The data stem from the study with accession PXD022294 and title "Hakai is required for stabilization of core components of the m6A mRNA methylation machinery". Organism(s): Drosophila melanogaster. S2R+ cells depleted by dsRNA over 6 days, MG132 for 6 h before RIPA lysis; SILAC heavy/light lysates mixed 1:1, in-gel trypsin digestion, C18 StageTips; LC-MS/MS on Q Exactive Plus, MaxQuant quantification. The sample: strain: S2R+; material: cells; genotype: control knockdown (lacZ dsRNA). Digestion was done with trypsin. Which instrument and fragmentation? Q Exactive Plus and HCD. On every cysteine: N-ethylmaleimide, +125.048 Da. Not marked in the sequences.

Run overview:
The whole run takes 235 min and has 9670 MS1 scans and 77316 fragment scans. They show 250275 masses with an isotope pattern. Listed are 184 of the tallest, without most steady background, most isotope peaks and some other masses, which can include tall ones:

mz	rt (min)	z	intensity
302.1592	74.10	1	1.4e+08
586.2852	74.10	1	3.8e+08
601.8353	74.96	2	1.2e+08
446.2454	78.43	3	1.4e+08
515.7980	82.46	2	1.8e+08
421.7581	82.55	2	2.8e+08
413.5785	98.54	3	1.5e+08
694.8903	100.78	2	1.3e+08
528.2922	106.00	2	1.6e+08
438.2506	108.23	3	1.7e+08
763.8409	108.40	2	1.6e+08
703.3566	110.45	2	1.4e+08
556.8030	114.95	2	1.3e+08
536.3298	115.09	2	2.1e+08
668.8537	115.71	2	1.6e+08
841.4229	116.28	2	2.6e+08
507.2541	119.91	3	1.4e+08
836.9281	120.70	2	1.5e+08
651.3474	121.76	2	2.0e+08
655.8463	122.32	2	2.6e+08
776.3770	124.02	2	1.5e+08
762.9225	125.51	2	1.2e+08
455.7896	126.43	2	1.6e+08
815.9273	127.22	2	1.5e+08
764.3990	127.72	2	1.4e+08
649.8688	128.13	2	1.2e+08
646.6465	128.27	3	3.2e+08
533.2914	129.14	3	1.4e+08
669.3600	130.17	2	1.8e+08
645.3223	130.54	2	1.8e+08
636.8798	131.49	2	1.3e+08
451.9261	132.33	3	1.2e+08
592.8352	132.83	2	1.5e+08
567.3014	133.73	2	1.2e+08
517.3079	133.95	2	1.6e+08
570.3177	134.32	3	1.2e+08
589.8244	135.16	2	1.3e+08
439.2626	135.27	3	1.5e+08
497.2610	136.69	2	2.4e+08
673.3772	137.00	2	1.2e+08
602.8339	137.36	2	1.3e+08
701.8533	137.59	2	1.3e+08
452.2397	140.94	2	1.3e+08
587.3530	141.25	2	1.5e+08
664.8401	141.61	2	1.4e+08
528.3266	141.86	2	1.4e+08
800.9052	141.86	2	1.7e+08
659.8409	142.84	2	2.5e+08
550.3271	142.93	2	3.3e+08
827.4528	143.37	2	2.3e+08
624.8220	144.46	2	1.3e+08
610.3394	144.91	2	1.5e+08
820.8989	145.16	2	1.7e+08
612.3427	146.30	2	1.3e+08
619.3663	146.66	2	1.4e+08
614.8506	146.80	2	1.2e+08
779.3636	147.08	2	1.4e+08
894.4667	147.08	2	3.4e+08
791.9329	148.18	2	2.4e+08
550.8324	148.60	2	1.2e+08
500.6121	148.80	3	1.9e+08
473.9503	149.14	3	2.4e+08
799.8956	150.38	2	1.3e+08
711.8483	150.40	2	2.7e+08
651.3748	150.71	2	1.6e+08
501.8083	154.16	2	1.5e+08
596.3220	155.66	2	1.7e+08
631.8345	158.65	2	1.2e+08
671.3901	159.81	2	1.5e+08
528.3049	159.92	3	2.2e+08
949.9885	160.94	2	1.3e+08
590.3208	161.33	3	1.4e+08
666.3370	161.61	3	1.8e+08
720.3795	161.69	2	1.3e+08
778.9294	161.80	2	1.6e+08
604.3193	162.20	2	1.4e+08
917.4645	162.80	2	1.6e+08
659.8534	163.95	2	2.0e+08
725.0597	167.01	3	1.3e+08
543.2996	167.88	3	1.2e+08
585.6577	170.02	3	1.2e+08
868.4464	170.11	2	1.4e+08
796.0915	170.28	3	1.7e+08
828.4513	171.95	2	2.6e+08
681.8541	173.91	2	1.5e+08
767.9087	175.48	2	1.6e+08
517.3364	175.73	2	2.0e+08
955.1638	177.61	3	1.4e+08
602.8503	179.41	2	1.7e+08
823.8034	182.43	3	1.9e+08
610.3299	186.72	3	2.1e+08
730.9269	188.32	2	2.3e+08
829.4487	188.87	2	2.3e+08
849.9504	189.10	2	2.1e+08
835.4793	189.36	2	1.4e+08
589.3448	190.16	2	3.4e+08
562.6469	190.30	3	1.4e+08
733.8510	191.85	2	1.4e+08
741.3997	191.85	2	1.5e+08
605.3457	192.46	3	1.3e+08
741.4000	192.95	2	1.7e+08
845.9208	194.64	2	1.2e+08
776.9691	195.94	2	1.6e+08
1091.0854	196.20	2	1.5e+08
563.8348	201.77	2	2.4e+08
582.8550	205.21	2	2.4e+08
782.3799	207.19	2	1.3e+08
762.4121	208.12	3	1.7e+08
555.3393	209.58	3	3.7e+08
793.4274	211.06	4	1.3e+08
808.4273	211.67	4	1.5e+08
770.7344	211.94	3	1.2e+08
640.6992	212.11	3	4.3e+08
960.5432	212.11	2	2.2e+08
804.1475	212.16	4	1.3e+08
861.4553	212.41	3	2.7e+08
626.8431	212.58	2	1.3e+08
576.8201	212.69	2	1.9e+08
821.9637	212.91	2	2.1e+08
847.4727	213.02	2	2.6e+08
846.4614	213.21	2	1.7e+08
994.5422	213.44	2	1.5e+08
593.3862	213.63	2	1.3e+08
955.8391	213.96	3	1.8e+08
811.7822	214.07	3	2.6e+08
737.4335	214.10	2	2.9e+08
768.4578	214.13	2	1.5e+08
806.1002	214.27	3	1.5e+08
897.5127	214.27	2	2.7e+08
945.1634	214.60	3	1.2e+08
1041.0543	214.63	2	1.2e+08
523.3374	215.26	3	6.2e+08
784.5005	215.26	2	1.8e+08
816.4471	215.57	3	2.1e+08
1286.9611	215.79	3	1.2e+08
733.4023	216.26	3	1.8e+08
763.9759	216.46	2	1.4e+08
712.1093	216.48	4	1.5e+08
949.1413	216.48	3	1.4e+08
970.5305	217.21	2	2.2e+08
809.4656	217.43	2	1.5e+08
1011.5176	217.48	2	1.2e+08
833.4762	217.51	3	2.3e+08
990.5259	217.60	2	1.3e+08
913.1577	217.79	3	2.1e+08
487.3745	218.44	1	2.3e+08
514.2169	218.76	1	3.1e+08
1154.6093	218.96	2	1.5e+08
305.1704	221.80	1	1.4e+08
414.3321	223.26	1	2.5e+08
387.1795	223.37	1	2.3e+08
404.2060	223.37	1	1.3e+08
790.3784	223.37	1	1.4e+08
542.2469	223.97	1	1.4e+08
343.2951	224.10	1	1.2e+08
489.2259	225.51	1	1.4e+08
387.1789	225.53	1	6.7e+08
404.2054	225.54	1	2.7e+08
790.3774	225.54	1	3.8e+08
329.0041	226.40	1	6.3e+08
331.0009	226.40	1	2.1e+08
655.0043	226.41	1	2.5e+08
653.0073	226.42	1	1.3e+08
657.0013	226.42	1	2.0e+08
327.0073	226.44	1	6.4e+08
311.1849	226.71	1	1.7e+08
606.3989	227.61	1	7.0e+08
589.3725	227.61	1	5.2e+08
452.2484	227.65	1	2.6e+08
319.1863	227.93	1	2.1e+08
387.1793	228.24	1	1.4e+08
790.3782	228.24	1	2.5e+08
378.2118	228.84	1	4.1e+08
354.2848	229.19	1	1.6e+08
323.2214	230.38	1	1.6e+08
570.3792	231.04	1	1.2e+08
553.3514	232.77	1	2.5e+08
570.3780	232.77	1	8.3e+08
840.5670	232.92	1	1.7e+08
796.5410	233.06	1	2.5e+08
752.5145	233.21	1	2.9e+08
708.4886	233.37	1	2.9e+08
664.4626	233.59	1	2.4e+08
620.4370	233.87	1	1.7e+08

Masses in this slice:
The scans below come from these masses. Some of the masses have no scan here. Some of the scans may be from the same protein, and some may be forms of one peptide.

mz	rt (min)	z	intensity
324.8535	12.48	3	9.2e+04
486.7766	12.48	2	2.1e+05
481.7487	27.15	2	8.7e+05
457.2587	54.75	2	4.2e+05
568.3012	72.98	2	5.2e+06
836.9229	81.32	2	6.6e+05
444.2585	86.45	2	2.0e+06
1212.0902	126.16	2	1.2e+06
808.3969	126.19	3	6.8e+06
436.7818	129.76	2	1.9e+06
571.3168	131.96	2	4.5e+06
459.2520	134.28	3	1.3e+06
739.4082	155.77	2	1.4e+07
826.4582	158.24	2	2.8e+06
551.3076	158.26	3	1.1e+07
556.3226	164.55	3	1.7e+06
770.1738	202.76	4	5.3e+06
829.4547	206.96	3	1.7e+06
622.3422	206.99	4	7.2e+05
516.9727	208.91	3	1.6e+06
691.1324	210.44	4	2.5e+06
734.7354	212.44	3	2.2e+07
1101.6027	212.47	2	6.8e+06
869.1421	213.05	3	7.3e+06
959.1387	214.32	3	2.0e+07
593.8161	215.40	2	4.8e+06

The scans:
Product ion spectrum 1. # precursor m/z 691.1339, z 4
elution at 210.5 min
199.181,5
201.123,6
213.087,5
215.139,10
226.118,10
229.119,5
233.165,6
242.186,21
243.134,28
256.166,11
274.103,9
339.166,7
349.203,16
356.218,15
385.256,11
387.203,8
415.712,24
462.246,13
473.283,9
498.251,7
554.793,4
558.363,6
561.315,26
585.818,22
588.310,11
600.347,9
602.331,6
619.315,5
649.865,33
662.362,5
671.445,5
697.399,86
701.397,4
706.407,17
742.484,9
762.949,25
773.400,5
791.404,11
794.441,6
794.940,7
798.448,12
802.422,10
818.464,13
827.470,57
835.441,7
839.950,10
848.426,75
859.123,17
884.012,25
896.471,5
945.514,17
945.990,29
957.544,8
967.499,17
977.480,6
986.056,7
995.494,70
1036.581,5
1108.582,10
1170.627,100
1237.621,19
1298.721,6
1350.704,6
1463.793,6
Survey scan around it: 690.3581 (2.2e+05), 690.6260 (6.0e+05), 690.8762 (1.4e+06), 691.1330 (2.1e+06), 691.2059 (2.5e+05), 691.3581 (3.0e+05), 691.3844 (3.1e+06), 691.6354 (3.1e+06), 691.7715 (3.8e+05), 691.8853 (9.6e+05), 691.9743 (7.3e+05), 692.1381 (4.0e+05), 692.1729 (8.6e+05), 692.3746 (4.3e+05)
Sequence: RASFVETGFLEILKPQFTPSQPLR
P(correct): 99%
Lower-ranked matches: nothing close
What each peak is: 1170.63 is y10 | 697.40 is y6 | 848.43 is b8 | 995.49 is b9 | 827.47 is y14++ | 649.87 is y11++ | 243.13 is int. LE | 561.32 is b5 | 884.01 is y15++ | 762.95 is y13++ | 415.71 is b8-H2O++ | 585.82 is y10++ | 242.19 is int. LK | 1237.62 is b11 | 706.41 is y12++ | 967.50 is a9 | 945.51 is y8 | 349.20 is y6++ | 356.22 is int. LEI | 462.25 is b4 | 818.46 is y14-H2O++ | 798.45 is y7 | 791.40 is b7 | 385.26 is y3 | 226.12 is int. PQ | 215.14 is int. LE-CO | 1108.58 is b10 | 600.35 is y5 | 957.54 is y16++ | 387.20 is b7-H2O++ | 986.06 is y17++ | 498.25 is b9++ | 1463.79 is b13 | 1350.70 is b12 | 201.12 is int. VE-CO | 977.48 is b9-H2O | 1298.72 is y11 | 1036.58 is y18++ | 773.40 is b7-H2O | 619.32 is b11++ | 229.12 is int. VE | 554.79 is b10++

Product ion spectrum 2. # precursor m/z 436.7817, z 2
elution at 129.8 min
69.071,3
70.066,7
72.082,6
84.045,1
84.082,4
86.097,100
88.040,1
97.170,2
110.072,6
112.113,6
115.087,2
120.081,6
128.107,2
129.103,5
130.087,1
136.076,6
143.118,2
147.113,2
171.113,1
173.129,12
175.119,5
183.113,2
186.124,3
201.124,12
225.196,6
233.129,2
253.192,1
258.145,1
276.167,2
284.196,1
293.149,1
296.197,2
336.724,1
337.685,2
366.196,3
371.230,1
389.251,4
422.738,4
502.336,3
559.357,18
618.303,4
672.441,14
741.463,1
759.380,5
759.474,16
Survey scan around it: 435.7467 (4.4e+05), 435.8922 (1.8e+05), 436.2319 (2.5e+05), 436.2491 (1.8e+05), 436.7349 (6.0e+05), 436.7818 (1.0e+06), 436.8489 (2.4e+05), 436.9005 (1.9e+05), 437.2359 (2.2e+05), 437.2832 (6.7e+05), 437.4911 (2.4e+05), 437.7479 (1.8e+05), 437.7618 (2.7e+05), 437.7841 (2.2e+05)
Sequence: ISLGLITR
P(correct): 99%
Lower-ranked matches: nothing close
What each peak is: 86.10 is imm. L/I | 559.36 is y5 | 759.47 is y7 | 672.44 is y6 | 201.12 is b2 | 173.13 is a2 | 175.12 is y1 | 389.25 is y3 | 502.34 is y4 | 296.20 is b3-H2O | 143.12 is int. LG-CO | 276.17 is y2 | 183.11 is b2-H2O | 171.11 is int. LG | 284.20 is int. LGL | 336.72 is y6++ | 741.46 is y7-H2O | 258.15 is int. SLG | 371.23 is b4

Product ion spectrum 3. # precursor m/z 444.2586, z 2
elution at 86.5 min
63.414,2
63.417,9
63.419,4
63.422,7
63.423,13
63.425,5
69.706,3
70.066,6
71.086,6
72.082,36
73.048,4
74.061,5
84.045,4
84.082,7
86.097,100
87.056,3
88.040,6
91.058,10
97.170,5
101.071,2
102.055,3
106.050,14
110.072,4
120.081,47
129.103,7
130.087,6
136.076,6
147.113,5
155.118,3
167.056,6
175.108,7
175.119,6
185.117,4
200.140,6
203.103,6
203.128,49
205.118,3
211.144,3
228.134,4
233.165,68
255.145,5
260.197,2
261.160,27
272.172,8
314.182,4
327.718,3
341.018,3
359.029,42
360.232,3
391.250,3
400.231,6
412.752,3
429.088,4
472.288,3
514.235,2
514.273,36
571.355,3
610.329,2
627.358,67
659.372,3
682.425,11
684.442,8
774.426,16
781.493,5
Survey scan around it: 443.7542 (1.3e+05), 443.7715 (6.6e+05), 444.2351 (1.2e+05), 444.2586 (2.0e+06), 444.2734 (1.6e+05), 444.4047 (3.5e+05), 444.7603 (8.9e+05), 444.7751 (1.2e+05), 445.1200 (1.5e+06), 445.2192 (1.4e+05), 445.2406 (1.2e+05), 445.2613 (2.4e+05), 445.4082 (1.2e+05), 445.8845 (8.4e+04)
Sequence: LFINQPR
P(correct): 99%
Lower-ranked matches: nothing close
What each peak is: 86.10 is imm. L/I | 233.17 is a2 | 627.36 is y5 | 120.08 is imm. F | 514.27 is y4 | 261.16 is b2 | 774.43 is y6 | 272.17 is y2 | 70.07 is imm. P | 400.23 is y3 | 200.14 is int. IN-CO | 175.12 is y1 | 255.15 is y2-NH3 | 314.18 is y5++ | 228.13 is int. IN | 84.05 is imm. Q-NH3 | 87.06 is imm. N | 101.07 is imm. Q | 610.33 is y5-NH3

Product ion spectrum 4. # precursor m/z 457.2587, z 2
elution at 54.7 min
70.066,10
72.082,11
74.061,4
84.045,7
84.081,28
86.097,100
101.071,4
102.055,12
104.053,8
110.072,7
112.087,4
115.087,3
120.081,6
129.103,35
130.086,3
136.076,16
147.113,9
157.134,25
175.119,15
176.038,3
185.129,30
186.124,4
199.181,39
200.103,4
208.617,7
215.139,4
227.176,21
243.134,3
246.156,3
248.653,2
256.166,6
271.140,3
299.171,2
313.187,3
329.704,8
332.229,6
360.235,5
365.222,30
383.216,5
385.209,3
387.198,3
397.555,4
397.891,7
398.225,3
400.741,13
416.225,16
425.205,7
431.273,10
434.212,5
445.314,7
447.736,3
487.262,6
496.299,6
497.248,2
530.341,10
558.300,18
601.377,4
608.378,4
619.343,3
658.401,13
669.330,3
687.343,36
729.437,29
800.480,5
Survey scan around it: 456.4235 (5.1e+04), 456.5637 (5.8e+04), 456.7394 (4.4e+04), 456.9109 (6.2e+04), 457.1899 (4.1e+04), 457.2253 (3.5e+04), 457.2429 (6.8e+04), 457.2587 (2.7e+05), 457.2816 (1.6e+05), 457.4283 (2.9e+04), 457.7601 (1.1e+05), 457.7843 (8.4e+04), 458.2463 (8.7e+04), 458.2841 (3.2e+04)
Sequence: LLEAAPGSR
P(correct): 99%
Lower-ranked matches: nothing close
What each peak is: 86.10 is imm. L/I | 199.18 is a2 | 687.34 is y7 | 227.18 is b2 | 558.30 is y6 | 416.23 is y4 | 175.12 is y1 | 102.06 is imm. E | 70.07 is imm. P | 84.05 is imm. E-H2O | 208.62 is y4++ | 487.26 is y5 | 200.10 is y4-NH3++ | 112.09 is imm. R-NH3 | 385.21 is int. LEAA | 271.14 is y6-NH3++ | 669.33 is y7-H2O

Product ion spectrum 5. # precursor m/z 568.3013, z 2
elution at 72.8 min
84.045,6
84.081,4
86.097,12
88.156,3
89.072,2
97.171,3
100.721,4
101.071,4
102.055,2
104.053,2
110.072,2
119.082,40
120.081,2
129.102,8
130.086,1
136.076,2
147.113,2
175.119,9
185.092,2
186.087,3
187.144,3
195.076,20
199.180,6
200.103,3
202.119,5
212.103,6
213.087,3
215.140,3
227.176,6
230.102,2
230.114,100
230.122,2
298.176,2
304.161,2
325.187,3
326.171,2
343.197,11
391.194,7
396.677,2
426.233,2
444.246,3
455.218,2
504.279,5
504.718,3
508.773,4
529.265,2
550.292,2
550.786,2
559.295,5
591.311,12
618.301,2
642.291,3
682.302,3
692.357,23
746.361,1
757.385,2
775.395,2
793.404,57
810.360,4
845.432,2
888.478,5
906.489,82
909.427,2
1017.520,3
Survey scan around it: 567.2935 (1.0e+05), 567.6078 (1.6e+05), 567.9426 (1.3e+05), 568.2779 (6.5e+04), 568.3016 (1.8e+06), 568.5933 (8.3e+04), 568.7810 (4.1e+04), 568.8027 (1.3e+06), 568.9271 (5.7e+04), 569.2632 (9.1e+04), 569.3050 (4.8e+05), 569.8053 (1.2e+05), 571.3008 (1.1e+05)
Sequence: TQLTTSLSER
P(correct): 99%
Lower-ranked matches: nothing close
What each peak is: 230.11 is b2 | 906.49 is y8 | 793.40 is y7 | 692.36 is y6 | 591.31 is y5 | 86.10 is imm. L/I | 343.20 is b3 | 175.12 is y1 | 391.19 is y3 | 212.10 is b2-H2O | 84.05 is imm. E-H2O | 202.12 is a2 | 888.48 is y8-H2O | 559.30 is precursor-H2O++ | 504.28 is y4 | 101.07 is imm. Q | 508.77 is y9-H2O++ | 1017.52 is y9-NH3 | 213.09 is b2-NH3 | 444.25 is b4 | 325.19 is b3-H2O | 187.14 is int. LT-CO | 215.14 is int. LT | 304.16 is y2 | 426.23 is b4-H2O | 775.40 is y7-H2O | 326.17 is b3-NH3 | 102.06 is imm. E

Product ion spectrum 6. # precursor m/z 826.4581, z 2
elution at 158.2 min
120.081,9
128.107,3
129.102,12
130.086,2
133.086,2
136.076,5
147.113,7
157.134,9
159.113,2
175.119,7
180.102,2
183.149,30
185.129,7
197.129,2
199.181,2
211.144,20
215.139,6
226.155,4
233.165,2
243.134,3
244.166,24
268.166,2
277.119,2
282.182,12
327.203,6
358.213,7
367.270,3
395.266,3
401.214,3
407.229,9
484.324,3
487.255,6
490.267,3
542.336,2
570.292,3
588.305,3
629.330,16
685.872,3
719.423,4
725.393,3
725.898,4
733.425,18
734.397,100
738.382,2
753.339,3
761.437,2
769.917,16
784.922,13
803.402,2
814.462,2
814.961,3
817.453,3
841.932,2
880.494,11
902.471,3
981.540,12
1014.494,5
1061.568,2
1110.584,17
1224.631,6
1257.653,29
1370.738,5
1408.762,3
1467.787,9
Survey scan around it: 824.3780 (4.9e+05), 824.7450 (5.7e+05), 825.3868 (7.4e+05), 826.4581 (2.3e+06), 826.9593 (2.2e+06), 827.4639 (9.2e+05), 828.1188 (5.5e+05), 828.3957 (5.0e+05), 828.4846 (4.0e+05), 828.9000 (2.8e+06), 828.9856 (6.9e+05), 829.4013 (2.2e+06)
Sequence: IAPIFETFPTKYPK
P(correct): 99%
Lower-ranked matches: nothing close
What each peak is: 734.40 is y12++ | 183.15 is int. PI-CO | 1257.65 is y10 | 244.17 is y2 | 211.14 is int. PI | 733.43 is y6 | 1110.58 is y9 | 769.92 is y13++ | 629.33 is y10++ | 981.54 is y8 | 129.10 is y1-H2O | 282.18 is b3 | 880.49 is y7 | 1467.79 is y12 | 157.13 is a2 | 407.23 is y3 | 120.08 is imm. F | 358.21 is int. PIF | 147.11 is y1 | 185.13 is b2 | 487.26 is int. PIFE | 327.20 is int. PTK | 136.08 is imm. Y | 1370.74 is y11 | 226.16 is y2-H2O | 725.90 is y12-H2O++ isotope | 725.39 is y12-H2O++ | 1408.76 is b12 | 367.27 is a4 | 588.31 is int. PIFET | 490.27 is int. PTKY | 817.45 is precursor-H2O++ | 685.87 is y11++ | 395.27 is b4 | 130.09 is y1-NH3 | 542.34 is b5 | 277.12 is int. FE

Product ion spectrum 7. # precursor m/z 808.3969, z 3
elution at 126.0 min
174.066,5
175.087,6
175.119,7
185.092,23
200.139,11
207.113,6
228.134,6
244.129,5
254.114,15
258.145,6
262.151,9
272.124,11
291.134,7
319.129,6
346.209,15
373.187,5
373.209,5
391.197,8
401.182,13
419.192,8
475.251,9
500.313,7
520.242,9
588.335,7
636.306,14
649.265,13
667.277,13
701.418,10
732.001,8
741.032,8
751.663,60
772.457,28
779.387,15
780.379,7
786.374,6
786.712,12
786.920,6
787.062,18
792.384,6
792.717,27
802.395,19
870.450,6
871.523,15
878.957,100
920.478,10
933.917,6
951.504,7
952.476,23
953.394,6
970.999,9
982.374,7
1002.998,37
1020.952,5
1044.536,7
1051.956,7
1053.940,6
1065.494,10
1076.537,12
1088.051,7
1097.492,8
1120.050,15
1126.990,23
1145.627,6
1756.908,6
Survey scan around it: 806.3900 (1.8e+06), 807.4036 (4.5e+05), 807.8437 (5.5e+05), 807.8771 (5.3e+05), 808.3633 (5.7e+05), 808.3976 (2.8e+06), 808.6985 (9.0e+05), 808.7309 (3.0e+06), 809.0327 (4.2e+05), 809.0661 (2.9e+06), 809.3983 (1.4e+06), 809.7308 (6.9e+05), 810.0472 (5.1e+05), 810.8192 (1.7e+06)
Sequence: SPSFTM[Oxidation]PSNSGAEDKVALLEAQK
P(correct): 99%
Lower-ranked matches: nothing close
What each peak is: 878.96 is y17++ | 1003.00 is y19++ | 772.46 is y7 | 952.48 is y18++ | 185.09 is b2 | 802.40 is precursor-H2O+++ | 787.06 is precursor-CH4SO+++ | 779.39 is y22+++ | 1120.05 is y21++ | 254.11 is b3-H2O | 346.21 is y3 | 871.52 is y8 | 667.28 is b6 | 649.27 is b6-H2O | 401.18 is b4-H2O | 1076.54 is y20++ | 272.12 is b3 | 701.42 is y6 | 920.48 is y18-CH4SO++ | 520.24 is b5 | 475.25 is y4 | 971.00 is y19-CH4SO++ | 391.20 is a4 | 419.19 is b4 | 1088.05 is y21-CH4SO++ | 588.34 is y5 | 500.31 is y9++ | 1044.54 is y20-CH4SO++ | 258.15 is y2-NH3 | 870.45 is y17-NH3++ | 1756.91 is y17 | 786.92 is y15++ | 244.13 is a3

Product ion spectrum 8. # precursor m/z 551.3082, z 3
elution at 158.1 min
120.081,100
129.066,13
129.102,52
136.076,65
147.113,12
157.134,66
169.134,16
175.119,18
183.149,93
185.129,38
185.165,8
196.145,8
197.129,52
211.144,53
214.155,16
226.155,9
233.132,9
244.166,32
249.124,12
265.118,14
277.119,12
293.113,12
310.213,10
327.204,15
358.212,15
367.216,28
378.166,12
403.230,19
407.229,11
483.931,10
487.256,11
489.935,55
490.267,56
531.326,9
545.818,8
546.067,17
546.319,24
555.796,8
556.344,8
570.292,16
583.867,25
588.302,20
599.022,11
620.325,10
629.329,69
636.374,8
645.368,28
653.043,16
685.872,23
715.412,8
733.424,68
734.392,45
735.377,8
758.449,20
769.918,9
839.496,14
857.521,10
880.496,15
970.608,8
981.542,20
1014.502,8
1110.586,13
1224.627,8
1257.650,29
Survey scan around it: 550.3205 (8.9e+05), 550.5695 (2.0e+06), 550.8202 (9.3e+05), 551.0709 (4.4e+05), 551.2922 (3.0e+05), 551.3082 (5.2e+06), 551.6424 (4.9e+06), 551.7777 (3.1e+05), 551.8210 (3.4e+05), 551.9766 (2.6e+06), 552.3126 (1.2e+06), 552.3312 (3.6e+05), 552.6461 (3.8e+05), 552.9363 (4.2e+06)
The same neutral mass as scan 6, in a different charge state and at about the same time. Shared peaks include that scan's y7, y8, y9, y10, y10++, y11++, y12++ and y13++.
Sequence: IAPIFETFPTKYPK
P(correct): 99%
Lower-ranked matches: nothing close
What each peak is: 120.08 is imm. F | 183.15 is int. PI-CO | 629.33 is y10++ | 733.42 is y6 | 157.13 is a2 | 136.08 is imm. Y | 490.27 is int. PTKY | 489.94 is y12+++ | 211.14 is int. PI | 129.10 is y1-H2O | 734.39 is y12++ | 185.13 is b2 | 244.17 is y2 | 1257.65 is y10 | 367.22 is y6++ | 685.87 is y11++ | 588.30 is int. PIFET | 981.54 is y8 | 358.21 is y6-H2O++ | 327.20 is int. PTK | 880.50 is y7 | 1110.59 is y9 | 147.11 is y1 | 249.12 is int. TF | 378.17 is int. FET | 277.12 is int. FE | 487.26 is int. PIFE | 407.23 is y3 | 620.33 is y10-H2O++ | 226.16 is y2-H2O | 769.92 is y13++ | 735.38 is int. PIFETF | 636.37 is y5 | 555.80 is y9++ | 715.41 is y6-H2O
Probably co-isolated: QIYEEQLKPVLVLNKLDR (4+), giving 175.12 is y1 | 403.23 is y3 | 531.33 is y4 | 645.37 is y5 | 758.45 is y6 | 857.52 is y7 | 970.61 is y8

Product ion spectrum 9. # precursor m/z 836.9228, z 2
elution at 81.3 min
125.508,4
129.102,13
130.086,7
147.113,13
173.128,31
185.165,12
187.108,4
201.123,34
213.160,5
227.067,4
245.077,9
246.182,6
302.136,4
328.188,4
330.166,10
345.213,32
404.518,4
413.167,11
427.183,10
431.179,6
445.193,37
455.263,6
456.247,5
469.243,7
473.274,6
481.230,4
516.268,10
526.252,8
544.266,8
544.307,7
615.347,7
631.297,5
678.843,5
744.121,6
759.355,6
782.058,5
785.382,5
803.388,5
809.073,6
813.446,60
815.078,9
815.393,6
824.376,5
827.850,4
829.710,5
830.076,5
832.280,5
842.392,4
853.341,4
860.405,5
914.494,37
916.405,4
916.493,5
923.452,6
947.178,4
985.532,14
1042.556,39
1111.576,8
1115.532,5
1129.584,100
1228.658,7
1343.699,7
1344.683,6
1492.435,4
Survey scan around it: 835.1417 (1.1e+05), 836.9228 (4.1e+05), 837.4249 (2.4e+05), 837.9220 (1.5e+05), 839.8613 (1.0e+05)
Sequence: SIEDVSGATPTAAQPTK
P(correct): 99%
Lower-ranked matches: nothing close
What each peak is: 1129.58 is y12 | 813.45 is y8 | 1042.56 is y11 | 445.19 is b4 | 914.49 is y9 | 201.12 is b2 | 345.21 is y3 | 173.13 is a2 | 985.53 is y10 | 129.10 is y1-H2O | 147.11 is y1 | 516.27 is a5 | 330.17 is b3 | 427.18 is b4-H2O | 245.08 is int. ED | 544.27 is b5 | 526.25 is b5-H2O | 1111.58 is y12-H2O | 1228.66 is y13 | 615.35 is y6 | 469.24 is int. PTAAQ | 130.09 is y1-NH3 | 1343.70 is y14 | 544.31 is y5 | 473.27 is y4 | 431.18 is int. EDVS | 759.36 is b8 | 455.26 is y4-H2O | 631.30 is b6 | 860.41 is b9 | 456.25 is y4-NH3 | 328.19 is y3-NH3 | 302.14 is int. DVS | 842.39 is b9-H2O | 227.07 is int. ED-H2O | 187.11 is int. VS

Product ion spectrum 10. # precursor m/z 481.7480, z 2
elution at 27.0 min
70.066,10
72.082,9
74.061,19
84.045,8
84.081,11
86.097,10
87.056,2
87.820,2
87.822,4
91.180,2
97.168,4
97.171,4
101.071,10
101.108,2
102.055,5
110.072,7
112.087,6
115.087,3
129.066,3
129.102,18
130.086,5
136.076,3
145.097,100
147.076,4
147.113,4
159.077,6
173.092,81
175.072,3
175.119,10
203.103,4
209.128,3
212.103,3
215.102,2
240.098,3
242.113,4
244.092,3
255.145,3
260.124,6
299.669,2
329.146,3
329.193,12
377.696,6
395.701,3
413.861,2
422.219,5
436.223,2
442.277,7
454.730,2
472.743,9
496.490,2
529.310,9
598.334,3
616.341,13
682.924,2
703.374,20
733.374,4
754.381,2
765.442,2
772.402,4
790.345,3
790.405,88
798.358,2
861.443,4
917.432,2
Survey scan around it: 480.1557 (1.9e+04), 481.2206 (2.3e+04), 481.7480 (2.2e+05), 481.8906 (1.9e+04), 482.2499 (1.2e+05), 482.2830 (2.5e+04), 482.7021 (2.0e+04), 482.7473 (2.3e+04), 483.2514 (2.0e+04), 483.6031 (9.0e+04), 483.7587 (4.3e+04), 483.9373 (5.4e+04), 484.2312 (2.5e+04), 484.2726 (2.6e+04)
Sequence: TASSSSIGPR
P(correct): 99%
Lower-ranked matches: nothing close
What each peak is: 145.10 is a2 | 790.41 is y8 | 173.09 is b2 | 703.37 is y7 | 74.06 is a1 | 616.34 is y6 | 329.19 is y3 | 86.10 is imm. L/I | 70.07 is imm. P | 175.12 is y1 | 472.74 is precursor-H2O++ | 529.31 is y5 | 442.28 is y4 | 260.12 is b3 | 159.08 is int. AS | 112.09 is imm. R-NH3 | 422.22 is y9-H2O++ | 861.44 is y9 | 147.08 is int. SS-CO | 772.40 is y8-H2O | 242.11 is b3-H2O | 255.15 is y2-NH3 | 329.15 is b4-H2O | 175.07 is int. SS | 598.33 is y6-H2O | 299.67 is y6-H2O++

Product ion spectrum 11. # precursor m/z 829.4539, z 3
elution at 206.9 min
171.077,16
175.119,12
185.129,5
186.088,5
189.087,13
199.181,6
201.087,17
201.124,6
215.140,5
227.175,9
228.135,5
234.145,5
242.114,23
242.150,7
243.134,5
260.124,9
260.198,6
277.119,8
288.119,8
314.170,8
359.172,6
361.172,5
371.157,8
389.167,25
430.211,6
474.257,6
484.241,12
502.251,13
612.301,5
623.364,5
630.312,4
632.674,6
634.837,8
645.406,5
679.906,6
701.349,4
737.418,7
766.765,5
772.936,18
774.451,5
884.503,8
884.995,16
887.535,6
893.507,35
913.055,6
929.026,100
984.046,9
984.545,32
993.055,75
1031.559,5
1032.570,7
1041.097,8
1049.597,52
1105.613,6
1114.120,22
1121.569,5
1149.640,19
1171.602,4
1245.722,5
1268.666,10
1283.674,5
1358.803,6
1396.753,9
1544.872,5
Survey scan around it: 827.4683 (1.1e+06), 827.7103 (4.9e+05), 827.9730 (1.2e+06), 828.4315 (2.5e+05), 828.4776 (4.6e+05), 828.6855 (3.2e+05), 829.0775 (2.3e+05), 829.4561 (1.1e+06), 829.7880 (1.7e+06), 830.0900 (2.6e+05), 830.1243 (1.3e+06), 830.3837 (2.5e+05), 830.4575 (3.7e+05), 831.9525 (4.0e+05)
Sequence: TSAELQAQLADLTEKLETLKQR
P(correct): 99%
Lower-ranked matches: nothing close
What each peak is: 929.03 is y16++ | 993.06 is y17++ | 1049.60 is y18++ | 893.51 is y15++ | 984.55 is y17-NH3++ | 389.17 is b4 | 242.11 is b3-H2O | 1114.12 is y19++ | 1149.64 is y20++ | 772.94 is y13++ | 201.09 is int. AE | 885.00 is y15-NH3++ | 171.08 is b2-H2O | 502.25 is b5 | 189.09 is b2 | 175.12 is y1 | 484.24 is b5-H2O | 260.12 is b3 | 984.05 is y17-H2O++ | 371.16 is b4-H2O | 314.17 is int. AEL | 288.12 is int. SAE | 884.50 is y15-H2O++ | 737.42 is y12++ | 242.15 is int. LQ | 1358.80 is y11 | 887.54 is y7 | 1105.61 is y19-NH3++ | 474.26 is a5 | 679.91 is y11++ | 774.45 is y6 | 361.17 is a4 | 612.30 is b6-H2O | 1544.87 is y13 | 766.77 is y20+++ | 243.13 is int. EL | 1245.72 is y10 | 623.36 is y10++ | 185.13 is int. LA | 645.41 is y5 | 215.14 is int. LT | 630.31 is b6 | 701.35 is b7

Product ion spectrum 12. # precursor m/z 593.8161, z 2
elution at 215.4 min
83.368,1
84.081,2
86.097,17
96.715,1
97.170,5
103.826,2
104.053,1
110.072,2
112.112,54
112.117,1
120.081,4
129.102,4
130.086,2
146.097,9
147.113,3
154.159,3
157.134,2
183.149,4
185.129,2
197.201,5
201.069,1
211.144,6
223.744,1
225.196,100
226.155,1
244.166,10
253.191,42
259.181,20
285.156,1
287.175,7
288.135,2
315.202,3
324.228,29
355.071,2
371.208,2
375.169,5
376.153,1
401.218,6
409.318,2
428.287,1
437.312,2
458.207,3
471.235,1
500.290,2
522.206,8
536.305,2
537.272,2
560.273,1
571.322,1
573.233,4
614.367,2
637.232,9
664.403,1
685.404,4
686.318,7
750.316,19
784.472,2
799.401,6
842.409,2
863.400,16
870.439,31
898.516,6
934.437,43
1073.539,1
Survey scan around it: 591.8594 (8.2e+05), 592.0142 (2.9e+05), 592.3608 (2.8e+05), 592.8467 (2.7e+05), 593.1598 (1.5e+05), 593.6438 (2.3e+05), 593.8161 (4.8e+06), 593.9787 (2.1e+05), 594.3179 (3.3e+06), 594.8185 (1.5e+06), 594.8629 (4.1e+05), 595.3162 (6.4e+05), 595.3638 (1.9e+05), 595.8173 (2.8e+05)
Sequence: no reliable match

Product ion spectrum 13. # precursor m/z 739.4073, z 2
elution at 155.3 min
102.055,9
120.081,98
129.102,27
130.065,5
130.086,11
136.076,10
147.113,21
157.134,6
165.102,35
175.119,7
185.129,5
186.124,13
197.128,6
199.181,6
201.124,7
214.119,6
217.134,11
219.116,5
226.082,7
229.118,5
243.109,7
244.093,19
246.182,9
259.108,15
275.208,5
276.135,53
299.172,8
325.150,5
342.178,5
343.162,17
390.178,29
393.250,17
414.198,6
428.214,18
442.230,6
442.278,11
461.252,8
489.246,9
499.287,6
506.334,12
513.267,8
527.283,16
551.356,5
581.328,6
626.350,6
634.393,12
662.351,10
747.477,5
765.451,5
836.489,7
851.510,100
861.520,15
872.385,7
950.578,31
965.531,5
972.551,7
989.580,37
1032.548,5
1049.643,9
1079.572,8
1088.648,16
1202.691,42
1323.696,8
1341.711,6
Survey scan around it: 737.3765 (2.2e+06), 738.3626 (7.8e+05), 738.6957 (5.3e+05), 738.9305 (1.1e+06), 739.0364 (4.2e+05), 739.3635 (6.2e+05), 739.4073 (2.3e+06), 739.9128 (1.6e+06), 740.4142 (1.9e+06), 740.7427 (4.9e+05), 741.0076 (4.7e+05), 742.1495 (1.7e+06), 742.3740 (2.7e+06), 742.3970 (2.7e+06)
Sequence: FQNVQNIQIFVK
P(correct): 90%
Lower-ranked matches: nothing close
What each peak is: 120.08 is imm. F | 276.14 is b2 | 1202.69 is y10 | 989.58 is y8 | 390.18 is b3 | 129.10 is y1-H2O | 147.11 is y1 | 393.25 is y3 | 1088.65 is y9 | 861.52 is y7 | 259.11 is b2-NH3 | 186.12 is int. NV-CO | 634.39 is y5 | 506.33 is y4 | 130.09 is y1-NH3 | 489.25 is b4 | 246.18 is y2 | 461.25 is a4 | 243.11 is int. QN | 972.55 is y8-NH3 | 214.12 is int. NV | 342.18 is int. QNV | 747.48 is y6

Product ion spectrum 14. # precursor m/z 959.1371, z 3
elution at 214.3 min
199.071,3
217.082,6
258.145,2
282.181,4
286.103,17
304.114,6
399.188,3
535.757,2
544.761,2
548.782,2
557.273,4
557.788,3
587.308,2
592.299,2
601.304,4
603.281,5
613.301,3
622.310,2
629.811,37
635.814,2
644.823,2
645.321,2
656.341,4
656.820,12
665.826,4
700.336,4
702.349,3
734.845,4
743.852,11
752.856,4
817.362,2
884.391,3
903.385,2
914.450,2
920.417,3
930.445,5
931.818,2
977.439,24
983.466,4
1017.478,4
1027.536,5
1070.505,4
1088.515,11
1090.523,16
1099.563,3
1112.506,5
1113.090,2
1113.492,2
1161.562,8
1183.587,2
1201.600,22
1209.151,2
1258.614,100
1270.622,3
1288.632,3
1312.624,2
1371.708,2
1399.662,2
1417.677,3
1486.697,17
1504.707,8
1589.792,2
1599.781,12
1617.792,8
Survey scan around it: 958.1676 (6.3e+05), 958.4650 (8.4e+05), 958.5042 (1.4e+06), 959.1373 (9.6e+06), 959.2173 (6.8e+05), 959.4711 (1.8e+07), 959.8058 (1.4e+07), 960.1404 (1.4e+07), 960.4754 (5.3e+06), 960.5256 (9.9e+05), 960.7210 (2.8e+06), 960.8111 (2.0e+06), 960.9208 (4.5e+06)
Sequence: not identified

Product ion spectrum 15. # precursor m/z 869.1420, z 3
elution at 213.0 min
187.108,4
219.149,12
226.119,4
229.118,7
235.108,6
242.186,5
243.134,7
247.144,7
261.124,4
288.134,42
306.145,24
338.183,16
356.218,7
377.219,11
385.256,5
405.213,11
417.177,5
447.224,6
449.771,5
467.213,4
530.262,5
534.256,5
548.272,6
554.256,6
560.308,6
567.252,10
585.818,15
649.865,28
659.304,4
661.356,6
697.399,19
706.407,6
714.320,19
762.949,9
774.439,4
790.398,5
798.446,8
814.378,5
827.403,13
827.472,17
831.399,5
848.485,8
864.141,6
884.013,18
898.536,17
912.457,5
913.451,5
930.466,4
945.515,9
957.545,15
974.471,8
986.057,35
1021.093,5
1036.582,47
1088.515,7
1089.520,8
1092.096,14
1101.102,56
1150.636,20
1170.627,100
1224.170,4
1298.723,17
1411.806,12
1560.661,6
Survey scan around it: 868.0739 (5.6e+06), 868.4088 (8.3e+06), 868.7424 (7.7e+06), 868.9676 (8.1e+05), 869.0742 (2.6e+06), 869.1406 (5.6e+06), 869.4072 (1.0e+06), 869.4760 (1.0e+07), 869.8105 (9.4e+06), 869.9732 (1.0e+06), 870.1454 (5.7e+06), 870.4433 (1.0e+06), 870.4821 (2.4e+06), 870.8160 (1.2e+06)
Relative to scan 1, the neutral mass is about 156.10 Da lighter. Shared peaks include that scan's y11++, y12++, y13++, y14++, y15++, y16++, y17++ and y18++. Shifted by that mass: that scan's b4 to 306.15 (b3 here), b5 to 405.21 (b4 here).
Sequence: ASFVETGFLEILKPQFTPSQPLR
P(correct): 99%
Lower-ranked matches: nothing close
What each peak is: 1170.63 is y10 | 1101.10 is y19++ | 1036.58 is y18++ | 288.13 is b3-H2O | 986.06 is y17++ | 649.87 is y11++ | 306.15 is b3 | 1150.64 is y20++ | 697.40 is y6 | 884.01 is y15++ | 827.47 is y14++ | 1298.72 is y11 | 585.82 is y10++ | 957.55 is y16++ | 1092.10 is y19-H2O++ | 219.15 is int. FV-CO | 1411.81 is y12 | 377.22 is a4 | 405.21 is b4 | 945.52 is y8 | 762.95 is y13++ | 798.45 is y7 | 243.13 is int. LE | 229.12 is int. VE | 247.14 is int. FV | 356.22 is int. LEI | 706.41 is y12++ | 447.22 is int. GFLE | 235.11 is int. SF | 534.26 is b5 | 242.19 is int. LK | 385.26 is y3 | 226.12 is int. PQ | 1224.17 is y21++

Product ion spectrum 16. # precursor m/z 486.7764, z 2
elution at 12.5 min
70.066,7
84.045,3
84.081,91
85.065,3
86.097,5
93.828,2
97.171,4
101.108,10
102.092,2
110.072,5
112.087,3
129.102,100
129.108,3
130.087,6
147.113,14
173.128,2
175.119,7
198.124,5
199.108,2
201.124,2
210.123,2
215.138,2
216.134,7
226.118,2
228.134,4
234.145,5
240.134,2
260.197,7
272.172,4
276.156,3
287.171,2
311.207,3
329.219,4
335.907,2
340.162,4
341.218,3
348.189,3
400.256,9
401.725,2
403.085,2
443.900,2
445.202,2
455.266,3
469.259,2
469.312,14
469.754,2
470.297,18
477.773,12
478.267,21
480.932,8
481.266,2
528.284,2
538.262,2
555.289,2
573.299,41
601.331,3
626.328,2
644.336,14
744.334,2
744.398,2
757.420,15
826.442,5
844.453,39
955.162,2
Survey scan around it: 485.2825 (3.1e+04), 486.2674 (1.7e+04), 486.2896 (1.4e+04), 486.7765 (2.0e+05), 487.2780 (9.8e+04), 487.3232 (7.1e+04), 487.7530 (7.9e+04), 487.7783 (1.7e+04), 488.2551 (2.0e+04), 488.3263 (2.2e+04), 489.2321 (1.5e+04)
Sequence: KSLAPQNSK
P(correct): 99%
Lower-ranked matches: nothing close
What each peak is: 129.10 is y1-H2O | 84.08 is imm. K-NH3 | 573.30 is y5 | 844.45 is y8 | 478.27 is precursor-NH3++ | 757.42 is y7 | 644.34 is y6 | 147.11 is y1 | 477.77 is precursor-H2O++ | 101.11 is a1 | 400.26 is b4 | 216.13 is b2 | 70.07 is imm. P | 130.09 is y1-NH3 | 86.10 is imm. L/I | 826.44 is b8 | 198.12 is b2-H2O | 234.15 is y2 | 329.22 is b3 | 340.16 is int. PQN | 348.19 is y3 | 84.05 is imm. Q-NH3 | 311.21 is b3-H2O | 555.29 is y5-H2O | 199.11 is b2-NH3 | 226.12 is int. PQ | 201.12 is int. SL | 626.33 is y6-H2O | 173.13 is int. SL-CO

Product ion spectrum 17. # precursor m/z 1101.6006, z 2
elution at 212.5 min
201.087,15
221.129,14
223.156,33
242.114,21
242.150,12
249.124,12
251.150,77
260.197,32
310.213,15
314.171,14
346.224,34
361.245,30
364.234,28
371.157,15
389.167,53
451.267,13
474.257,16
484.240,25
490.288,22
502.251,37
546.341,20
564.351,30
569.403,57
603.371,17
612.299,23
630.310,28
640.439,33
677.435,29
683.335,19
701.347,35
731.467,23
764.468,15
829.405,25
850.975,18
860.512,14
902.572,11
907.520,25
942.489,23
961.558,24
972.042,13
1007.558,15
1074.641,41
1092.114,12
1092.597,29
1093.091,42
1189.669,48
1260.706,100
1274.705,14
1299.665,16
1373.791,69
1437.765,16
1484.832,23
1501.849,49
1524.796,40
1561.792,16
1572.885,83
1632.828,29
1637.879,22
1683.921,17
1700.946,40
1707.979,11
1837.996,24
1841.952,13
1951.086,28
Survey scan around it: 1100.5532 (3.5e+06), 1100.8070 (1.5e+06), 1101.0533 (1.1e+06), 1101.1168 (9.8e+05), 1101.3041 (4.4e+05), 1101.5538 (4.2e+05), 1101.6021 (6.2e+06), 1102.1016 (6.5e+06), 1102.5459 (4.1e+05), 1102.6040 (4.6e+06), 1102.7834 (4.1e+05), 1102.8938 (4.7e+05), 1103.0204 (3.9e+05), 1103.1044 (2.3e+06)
Compared with scan 11, this peptide measures about 284.15 Da lighter. Recurring here: scan 11's b4, b5, b6 and b7. Moved by the same mass: that scan's y5 to 361.25 (y3 here), y6 to 490.29 (y4 here), y7 to 603.37 (y5 here), y10 to 961.56 (y8 here), y11 to 1074.64 (y9 here).
Sequence: TSAELQAQLADLTEKLETLK
P(correct): 99%
Lower-ranked matches: nothing close
What each peak is: 1260.71 is y11 | 1572.89 is y14 | 1373.79 is y12 | 389.17 is b4 | 1501.85 is y13 | 1189.67 is y10 | 1093.09 is precursor-NH3++ | 1074.64 is y9 | 1700.95 is y15 | 502.25 is b5 | 701.35 is b7 | 260.20 is y2 | 361.25 is y3 | 1092.60 is precursor-H2O++ | 630.31 is b6 | 907.52 is y16++ | 829.41 is b8 | 484.24 is b5-H2O | 961.56 is y8 | 1484.83 is y13-NH3 | 942.49 is b9 | 731.47 is y6 | 612.30 is b6-H2O | 490.29 is y4 | 242.11 is b3-H2O | 683.34 is b7-H2O | 850.98 is y15++ | 603.37 is y5 | 1683.92 is y15-NH3 | 474.26 is a5 | 201.09 is int. AE | 371.16 is b4-H2O | 1007.56 is y18++ | 860.51 is y7 | 314.17 is int. AEL | 1841.95 is b17 | 972.04 is y17++ | 242.15 is int. LQ

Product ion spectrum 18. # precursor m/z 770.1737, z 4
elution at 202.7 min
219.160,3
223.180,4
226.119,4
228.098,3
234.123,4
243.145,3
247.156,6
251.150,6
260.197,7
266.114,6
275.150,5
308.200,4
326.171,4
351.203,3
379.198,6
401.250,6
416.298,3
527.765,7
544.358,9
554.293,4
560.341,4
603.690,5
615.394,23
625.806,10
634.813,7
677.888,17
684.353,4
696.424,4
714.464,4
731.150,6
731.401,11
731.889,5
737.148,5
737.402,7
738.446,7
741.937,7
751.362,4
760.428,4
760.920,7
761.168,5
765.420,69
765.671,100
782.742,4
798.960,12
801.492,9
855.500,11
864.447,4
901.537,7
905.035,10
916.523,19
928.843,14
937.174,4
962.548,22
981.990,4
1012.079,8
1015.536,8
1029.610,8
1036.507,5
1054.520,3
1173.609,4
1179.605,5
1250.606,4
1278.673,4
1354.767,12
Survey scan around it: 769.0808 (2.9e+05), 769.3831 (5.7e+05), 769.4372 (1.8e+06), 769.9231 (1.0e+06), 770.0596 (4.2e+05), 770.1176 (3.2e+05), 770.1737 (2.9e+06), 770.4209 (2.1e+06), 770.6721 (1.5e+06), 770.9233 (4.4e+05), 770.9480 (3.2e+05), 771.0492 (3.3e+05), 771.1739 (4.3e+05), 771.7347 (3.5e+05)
Sequence: no confident match

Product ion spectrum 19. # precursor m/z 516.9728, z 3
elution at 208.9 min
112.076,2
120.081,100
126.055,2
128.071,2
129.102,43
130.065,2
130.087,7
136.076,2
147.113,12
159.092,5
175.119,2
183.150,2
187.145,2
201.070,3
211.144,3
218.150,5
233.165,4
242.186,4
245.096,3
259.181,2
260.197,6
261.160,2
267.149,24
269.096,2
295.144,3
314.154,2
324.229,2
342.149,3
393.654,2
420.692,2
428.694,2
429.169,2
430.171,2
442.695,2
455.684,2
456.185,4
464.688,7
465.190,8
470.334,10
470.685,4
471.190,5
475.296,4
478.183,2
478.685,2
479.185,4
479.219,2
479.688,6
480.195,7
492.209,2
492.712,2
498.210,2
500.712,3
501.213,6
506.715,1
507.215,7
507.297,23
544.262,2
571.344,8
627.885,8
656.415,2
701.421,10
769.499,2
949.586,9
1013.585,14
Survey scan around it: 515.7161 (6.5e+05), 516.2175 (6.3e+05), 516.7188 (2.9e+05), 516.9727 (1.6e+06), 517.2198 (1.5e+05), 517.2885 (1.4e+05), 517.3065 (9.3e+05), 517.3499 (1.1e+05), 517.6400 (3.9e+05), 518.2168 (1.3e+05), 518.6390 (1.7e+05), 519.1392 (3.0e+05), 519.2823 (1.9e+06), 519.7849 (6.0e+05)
Sequence: FFLKPM[Oxidation]IWPLLK
P(correct): 99%
Lower-ranked matches: nothing close
What each peak is: 120.08 is imm. F | 129.10 is y1-H2O | 267.15 is a2 | 507.30 is y8++ | 1013.59 is y8 | 147.11 is y1 | 701.42 is y11++ | 470.33 is y4 | 949.59 is y8-CH4SO | 627.89 is y10++ | 571.34 is y9++ | 130.09 is y1-NH3 | 260.20 is y2 | 159.09 is imm. W | 242.19 is y2-H2O | 233.17 is int. FL-CO | 475.30 is y8-CH4SO++ | 295.14 is b2 | 211.14 is int. PL | 245.10 is int. PM[Oxidation] | 656.42 is y5 | 769.50 is y6 | 544.26 is int. PM[Oxidation]IW | 261.16 is int. FL | 324.23 is int. PLL | 183.15 is int. PL-CO | 187.15 is y3++

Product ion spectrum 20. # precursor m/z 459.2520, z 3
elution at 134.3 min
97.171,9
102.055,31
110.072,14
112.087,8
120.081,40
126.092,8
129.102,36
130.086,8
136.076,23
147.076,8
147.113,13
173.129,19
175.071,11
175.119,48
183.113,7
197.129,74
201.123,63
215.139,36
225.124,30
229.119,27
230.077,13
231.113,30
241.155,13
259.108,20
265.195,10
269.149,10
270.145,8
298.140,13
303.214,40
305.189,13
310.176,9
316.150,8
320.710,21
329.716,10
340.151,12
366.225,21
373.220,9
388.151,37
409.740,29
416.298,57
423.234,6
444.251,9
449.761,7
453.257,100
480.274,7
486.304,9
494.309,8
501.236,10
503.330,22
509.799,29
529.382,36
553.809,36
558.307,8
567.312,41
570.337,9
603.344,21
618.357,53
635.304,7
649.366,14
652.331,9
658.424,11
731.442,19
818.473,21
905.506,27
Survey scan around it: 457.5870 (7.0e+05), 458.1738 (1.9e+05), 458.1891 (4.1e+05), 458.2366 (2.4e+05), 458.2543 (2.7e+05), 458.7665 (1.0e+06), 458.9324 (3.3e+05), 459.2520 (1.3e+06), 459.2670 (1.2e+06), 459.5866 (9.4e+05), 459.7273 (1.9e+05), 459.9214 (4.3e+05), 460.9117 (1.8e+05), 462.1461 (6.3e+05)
Sequence: ELDLSSLDSIRK
P(correct): 99%
Lower-ranked matches: nothing close
What each peak is: 453.26 is y8++ | 201.12 is int. LS | 416.30 is y3 | 618.36 is y5 | 567.31 is y10++ | 303.21 is y2 | 129.10 is y1-H2O | 215.14 is a2 | 102.06 is a1 | 225.12 is b2-H2O | 409.74 is y7++ | 509.80 is y9++ | 229.12 is int. LD | 905.51 is y8 | 503.33 is y4 | 366.23 is y6++ | 818.47 is y7 | 731.44 is y6 | 173.13 is int. LS-CO | 298.14 is int. DLS-H2O | 147.11 is y1 | 340.15 is b3-H2O | 175.07 is int. SS | 486.30 is y4-NH3 | 444.25 is y8-H2O++ | 558.31 is y10-H2O++ | 316.15 is int. DLS | 147.08 is int. SS-CO | 130.09 is y1-NH3 | 112.09 is imm. R-NH3 | 183.11 is int. LS-H2O

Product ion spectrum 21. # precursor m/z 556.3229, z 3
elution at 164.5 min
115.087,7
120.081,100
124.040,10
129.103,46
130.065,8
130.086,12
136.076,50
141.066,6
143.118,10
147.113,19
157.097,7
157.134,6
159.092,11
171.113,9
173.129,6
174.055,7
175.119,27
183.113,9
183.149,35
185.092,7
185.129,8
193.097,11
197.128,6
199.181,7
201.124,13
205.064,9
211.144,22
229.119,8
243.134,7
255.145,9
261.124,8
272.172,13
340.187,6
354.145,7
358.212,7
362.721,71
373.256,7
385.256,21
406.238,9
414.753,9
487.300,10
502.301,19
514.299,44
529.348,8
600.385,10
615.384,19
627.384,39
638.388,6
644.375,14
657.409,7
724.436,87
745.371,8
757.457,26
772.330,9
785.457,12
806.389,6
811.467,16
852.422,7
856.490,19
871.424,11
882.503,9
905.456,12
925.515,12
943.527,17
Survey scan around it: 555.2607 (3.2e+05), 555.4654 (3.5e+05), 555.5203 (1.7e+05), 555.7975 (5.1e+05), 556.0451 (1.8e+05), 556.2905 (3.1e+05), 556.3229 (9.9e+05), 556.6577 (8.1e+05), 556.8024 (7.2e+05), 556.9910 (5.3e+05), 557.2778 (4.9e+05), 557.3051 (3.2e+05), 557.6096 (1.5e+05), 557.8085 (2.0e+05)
Sequence: IGEKPIFASPLELPR
P(correct): 99%
Lower-ranked matches: nothing close
What each peak is: 120.08 is imm. F | 724.44 is y6 | 362.72 is y6++ | 514.30 is y4 | 627.38 is y5 | 183.15 is int. PI-CO | 175.12 is y1 | 757.46 is a7 | 211.14 is int. PI | 385.26 is y3 | 856.49 is b8 | 943.53 is b9 | 811.47 is y7 | 272.17 is y2 | 785.46 is b7 | 925.52 is b9-H2O | 143.12 is a2 | 882.50 is y8 | 171.11 is b2 | 255.15 is y2-NH3 | 406.24 is y7++ | 157.10 is int. SP-CO | 358.21 is int. PIF | 185.09 is int. SP | 243.13 is int. LE | 638.39 is b6 | 340.19 is int. PLE

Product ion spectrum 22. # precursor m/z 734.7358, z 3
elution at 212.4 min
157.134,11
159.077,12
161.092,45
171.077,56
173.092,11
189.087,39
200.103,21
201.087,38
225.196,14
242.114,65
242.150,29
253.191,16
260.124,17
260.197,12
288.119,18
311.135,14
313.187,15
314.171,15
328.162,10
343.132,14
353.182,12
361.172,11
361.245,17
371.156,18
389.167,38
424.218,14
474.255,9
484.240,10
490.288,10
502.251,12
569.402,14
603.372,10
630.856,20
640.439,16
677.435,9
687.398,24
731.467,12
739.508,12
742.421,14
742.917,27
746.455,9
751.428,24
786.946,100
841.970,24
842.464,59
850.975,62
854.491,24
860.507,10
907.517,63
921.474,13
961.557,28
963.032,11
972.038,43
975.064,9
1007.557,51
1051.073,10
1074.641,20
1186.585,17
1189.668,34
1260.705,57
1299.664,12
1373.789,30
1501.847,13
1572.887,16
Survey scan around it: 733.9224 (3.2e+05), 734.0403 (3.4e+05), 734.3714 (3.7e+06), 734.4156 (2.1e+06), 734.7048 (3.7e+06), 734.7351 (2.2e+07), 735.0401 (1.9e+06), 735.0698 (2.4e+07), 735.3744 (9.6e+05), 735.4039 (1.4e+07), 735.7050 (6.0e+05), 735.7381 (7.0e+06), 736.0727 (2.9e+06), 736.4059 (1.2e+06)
Same neutral mass as scan 17, in a different charge state and at about the same time. The peaks in common include that scan's y11, y12, y13, y14, y15++, y16++, y17++ and y18++.
Sequence: TSAELQAQLADLTEKLETLK
P(correct): 99%
Lower-ranked matches: nothing close
What each peak is: 786.95 is y14++ | 242.11 is b3-H2O | 907.52 is y16++ | 850.98 is y15++ | 842.46 is y15-NH3++ | 1260.71 is y11 | 171.08 is b2-H2O | 1007.56 is y18++ | 161.09 is a2 | 972.04 is y17++ | 189.09 is b2 | 201.09 is int. AE | 389.17 is b4 | 1189.67 is y10 | 1373.79 is y12 | 242.15 is int. LQ | 961.56 is y8 | 742.92 is y13-NH3++ | 687.40 is y12++ | 841.97 is y15-H2O++ | 751.43 is y13++ | 200.10 is int. QA | 630.86 is y11++ | 1074.64 is y9 | 371.16 is b4-H2O | 288.12 is int. SAE | 361.25 is y3 | 260.12 is b3 | 1572.89 is y14 | 313.19 is int. LQA | 314.17 is int. AEL | 742.42 is y13-H2O++ | 921.47 is b17++ | 1501.85 is y13 | 260.20 is y2 | 159.08 is int. SA | 502.25 is b5 | 731.47 is y6 | 963.03 is y17-H2O++ | 361.17 is a4 | 173.09 is int. AE-CO | 860.51 is y7 | 484.24 is b5-H2O | 603.37 is y5 | 1051.07 is y19++ | 328.16 is int. QAQ | 490.29 is y4 | 474.26 is a5

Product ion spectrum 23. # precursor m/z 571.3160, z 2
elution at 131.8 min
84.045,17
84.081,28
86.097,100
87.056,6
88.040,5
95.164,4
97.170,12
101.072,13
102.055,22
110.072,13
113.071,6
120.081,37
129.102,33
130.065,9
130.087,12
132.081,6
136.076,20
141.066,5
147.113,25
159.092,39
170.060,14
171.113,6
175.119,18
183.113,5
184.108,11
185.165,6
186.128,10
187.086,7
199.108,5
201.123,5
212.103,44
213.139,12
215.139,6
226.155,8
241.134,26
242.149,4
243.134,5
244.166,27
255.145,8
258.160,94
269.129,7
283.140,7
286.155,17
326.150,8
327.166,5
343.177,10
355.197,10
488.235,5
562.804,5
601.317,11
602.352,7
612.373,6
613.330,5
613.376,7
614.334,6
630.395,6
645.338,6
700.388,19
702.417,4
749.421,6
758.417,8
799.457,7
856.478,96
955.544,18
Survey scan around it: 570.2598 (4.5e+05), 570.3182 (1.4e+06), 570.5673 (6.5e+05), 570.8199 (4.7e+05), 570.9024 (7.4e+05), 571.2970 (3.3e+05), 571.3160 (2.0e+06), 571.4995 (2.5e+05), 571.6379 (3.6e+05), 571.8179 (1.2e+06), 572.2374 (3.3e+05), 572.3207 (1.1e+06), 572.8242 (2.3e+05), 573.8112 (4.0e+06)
Sequence: WVGVVLDEPK
P(correct): 99%
Lower-ranked matches: nothing close
What each peak is: 86.10 is imm. L/I | 856.48 is y8 | 258.16 is a2 | 159.09 is imm. W | 129.10 is y1-H2O | 84.08 is imm. K-NH3 | 244.17 is y2 | 147.11 is y1 | 102.06 is imm. E | 700.39 is y6 | 955.54 is y9 | 286.16 is b2 | 84.05 is imm. E-H2O | 130.09 is y1-NH3 | 601.32 is y5 | 355.20 is y3-H2O | 343.18 is b3 | 226.16 is y2-H2O | 799.46 is y7 | 488.24 is y4 | 562.80 is precursor-NH3++ | 88.04 is imm. D

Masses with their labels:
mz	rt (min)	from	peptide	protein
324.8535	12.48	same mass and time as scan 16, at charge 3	KSLAPQNSK	DCTN1-p150
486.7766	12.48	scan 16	KSLAPQNSK	DCTN1-p150
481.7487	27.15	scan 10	TASSSSIGPR	DCTN1-p150
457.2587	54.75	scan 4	LLEAAPGSR	DCTN1-p150
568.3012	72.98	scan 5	TQLTTSLSER	DCTN1-p150
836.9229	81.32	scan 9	SIEDVSGATPTAAQPTK	DCTN1-p150
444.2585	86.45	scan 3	LFINQPR	Txl
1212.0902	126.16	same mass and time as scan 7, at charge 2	SPSFTM[Oxidation]PSNSGAEDKVALLEAQK	DCTN1-p150
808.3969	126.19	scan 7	SPSFTM[Oxidation]PSNSGAEDKVALLEAQK	DCTN1-p150
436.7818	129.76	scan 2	ISLGLITR	Aasdh
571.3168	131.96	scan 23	WVGVVLDEPK	DCTN1-p150
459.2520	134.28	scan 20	ELDLSSLDSIRK	NADP-retinol dehydrogenase (C1C590)
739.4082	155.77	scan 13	FQNVQNIQIFVK	Txl
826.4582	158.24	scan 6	IAPIFETFPTKYPK	Txl
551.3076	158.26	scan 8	IAPIFETFPTKYPK	Txl
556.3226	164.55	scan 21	IGEKPIFASPLELPR	Aasdh
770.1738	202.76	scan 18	no label	-
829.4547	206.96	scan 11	TSAELQAQLADLTEKLETLKQR	DCTN1-p150
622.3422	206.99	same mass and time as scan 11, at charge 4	TSAELQAQLADLTEKLETLKQR	DCTN1-p150
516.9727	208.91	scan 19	FFLKPM[Oxidation]IWPLLK	NADP-retinol dehydrogenase (C1C590)
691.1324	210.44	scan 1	RASFVETGFLEILKPQFTPSQPLR	DCTN1-p150
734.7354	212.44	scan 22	TSAELQAQLADLTEKLETLK	DCTN1-p150
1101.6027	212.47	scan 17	TSAELQAQLADLTEKLETLK	DCTN1-p150
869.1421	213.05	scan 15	ASFVETGFLEILKPQFTPSQPLR	DCTN1-p150
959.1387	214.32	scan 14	no label	-
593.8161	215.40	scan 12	no label	-

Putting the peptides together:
- Scans 1, 4, 5, 7, 9, 10, 11, 15, 16, 17, 22 and 23: 11 peptides of Dynactin subunit 1 (DCTN1-p150, P13496). These scans cover residues 36-45, 75-83, 85-101, 123-151 and 181-249 of its 1265 residues.
- Scans 2 and 21: 2 peptides of Beta-alanine-activating enzyme (Aasdh, Q9VLL0). These scans cover residues 438-445 and 795-809 of its 1012 residues.
- Scans 3, 6, 8 and 13: 3 peptides of Thioredoxin-like protein TXL (Txl, Q7KMR7). These scans cover residues 39-52, 194-200 and 236-247 of its 287 residues.
- Scans 19 and 20: 2 peptides of NADP-retinol dehydrogenase (CG2064-RA, C1C590). These scans cover residues 119-130 and 274-285 of its 349 residues.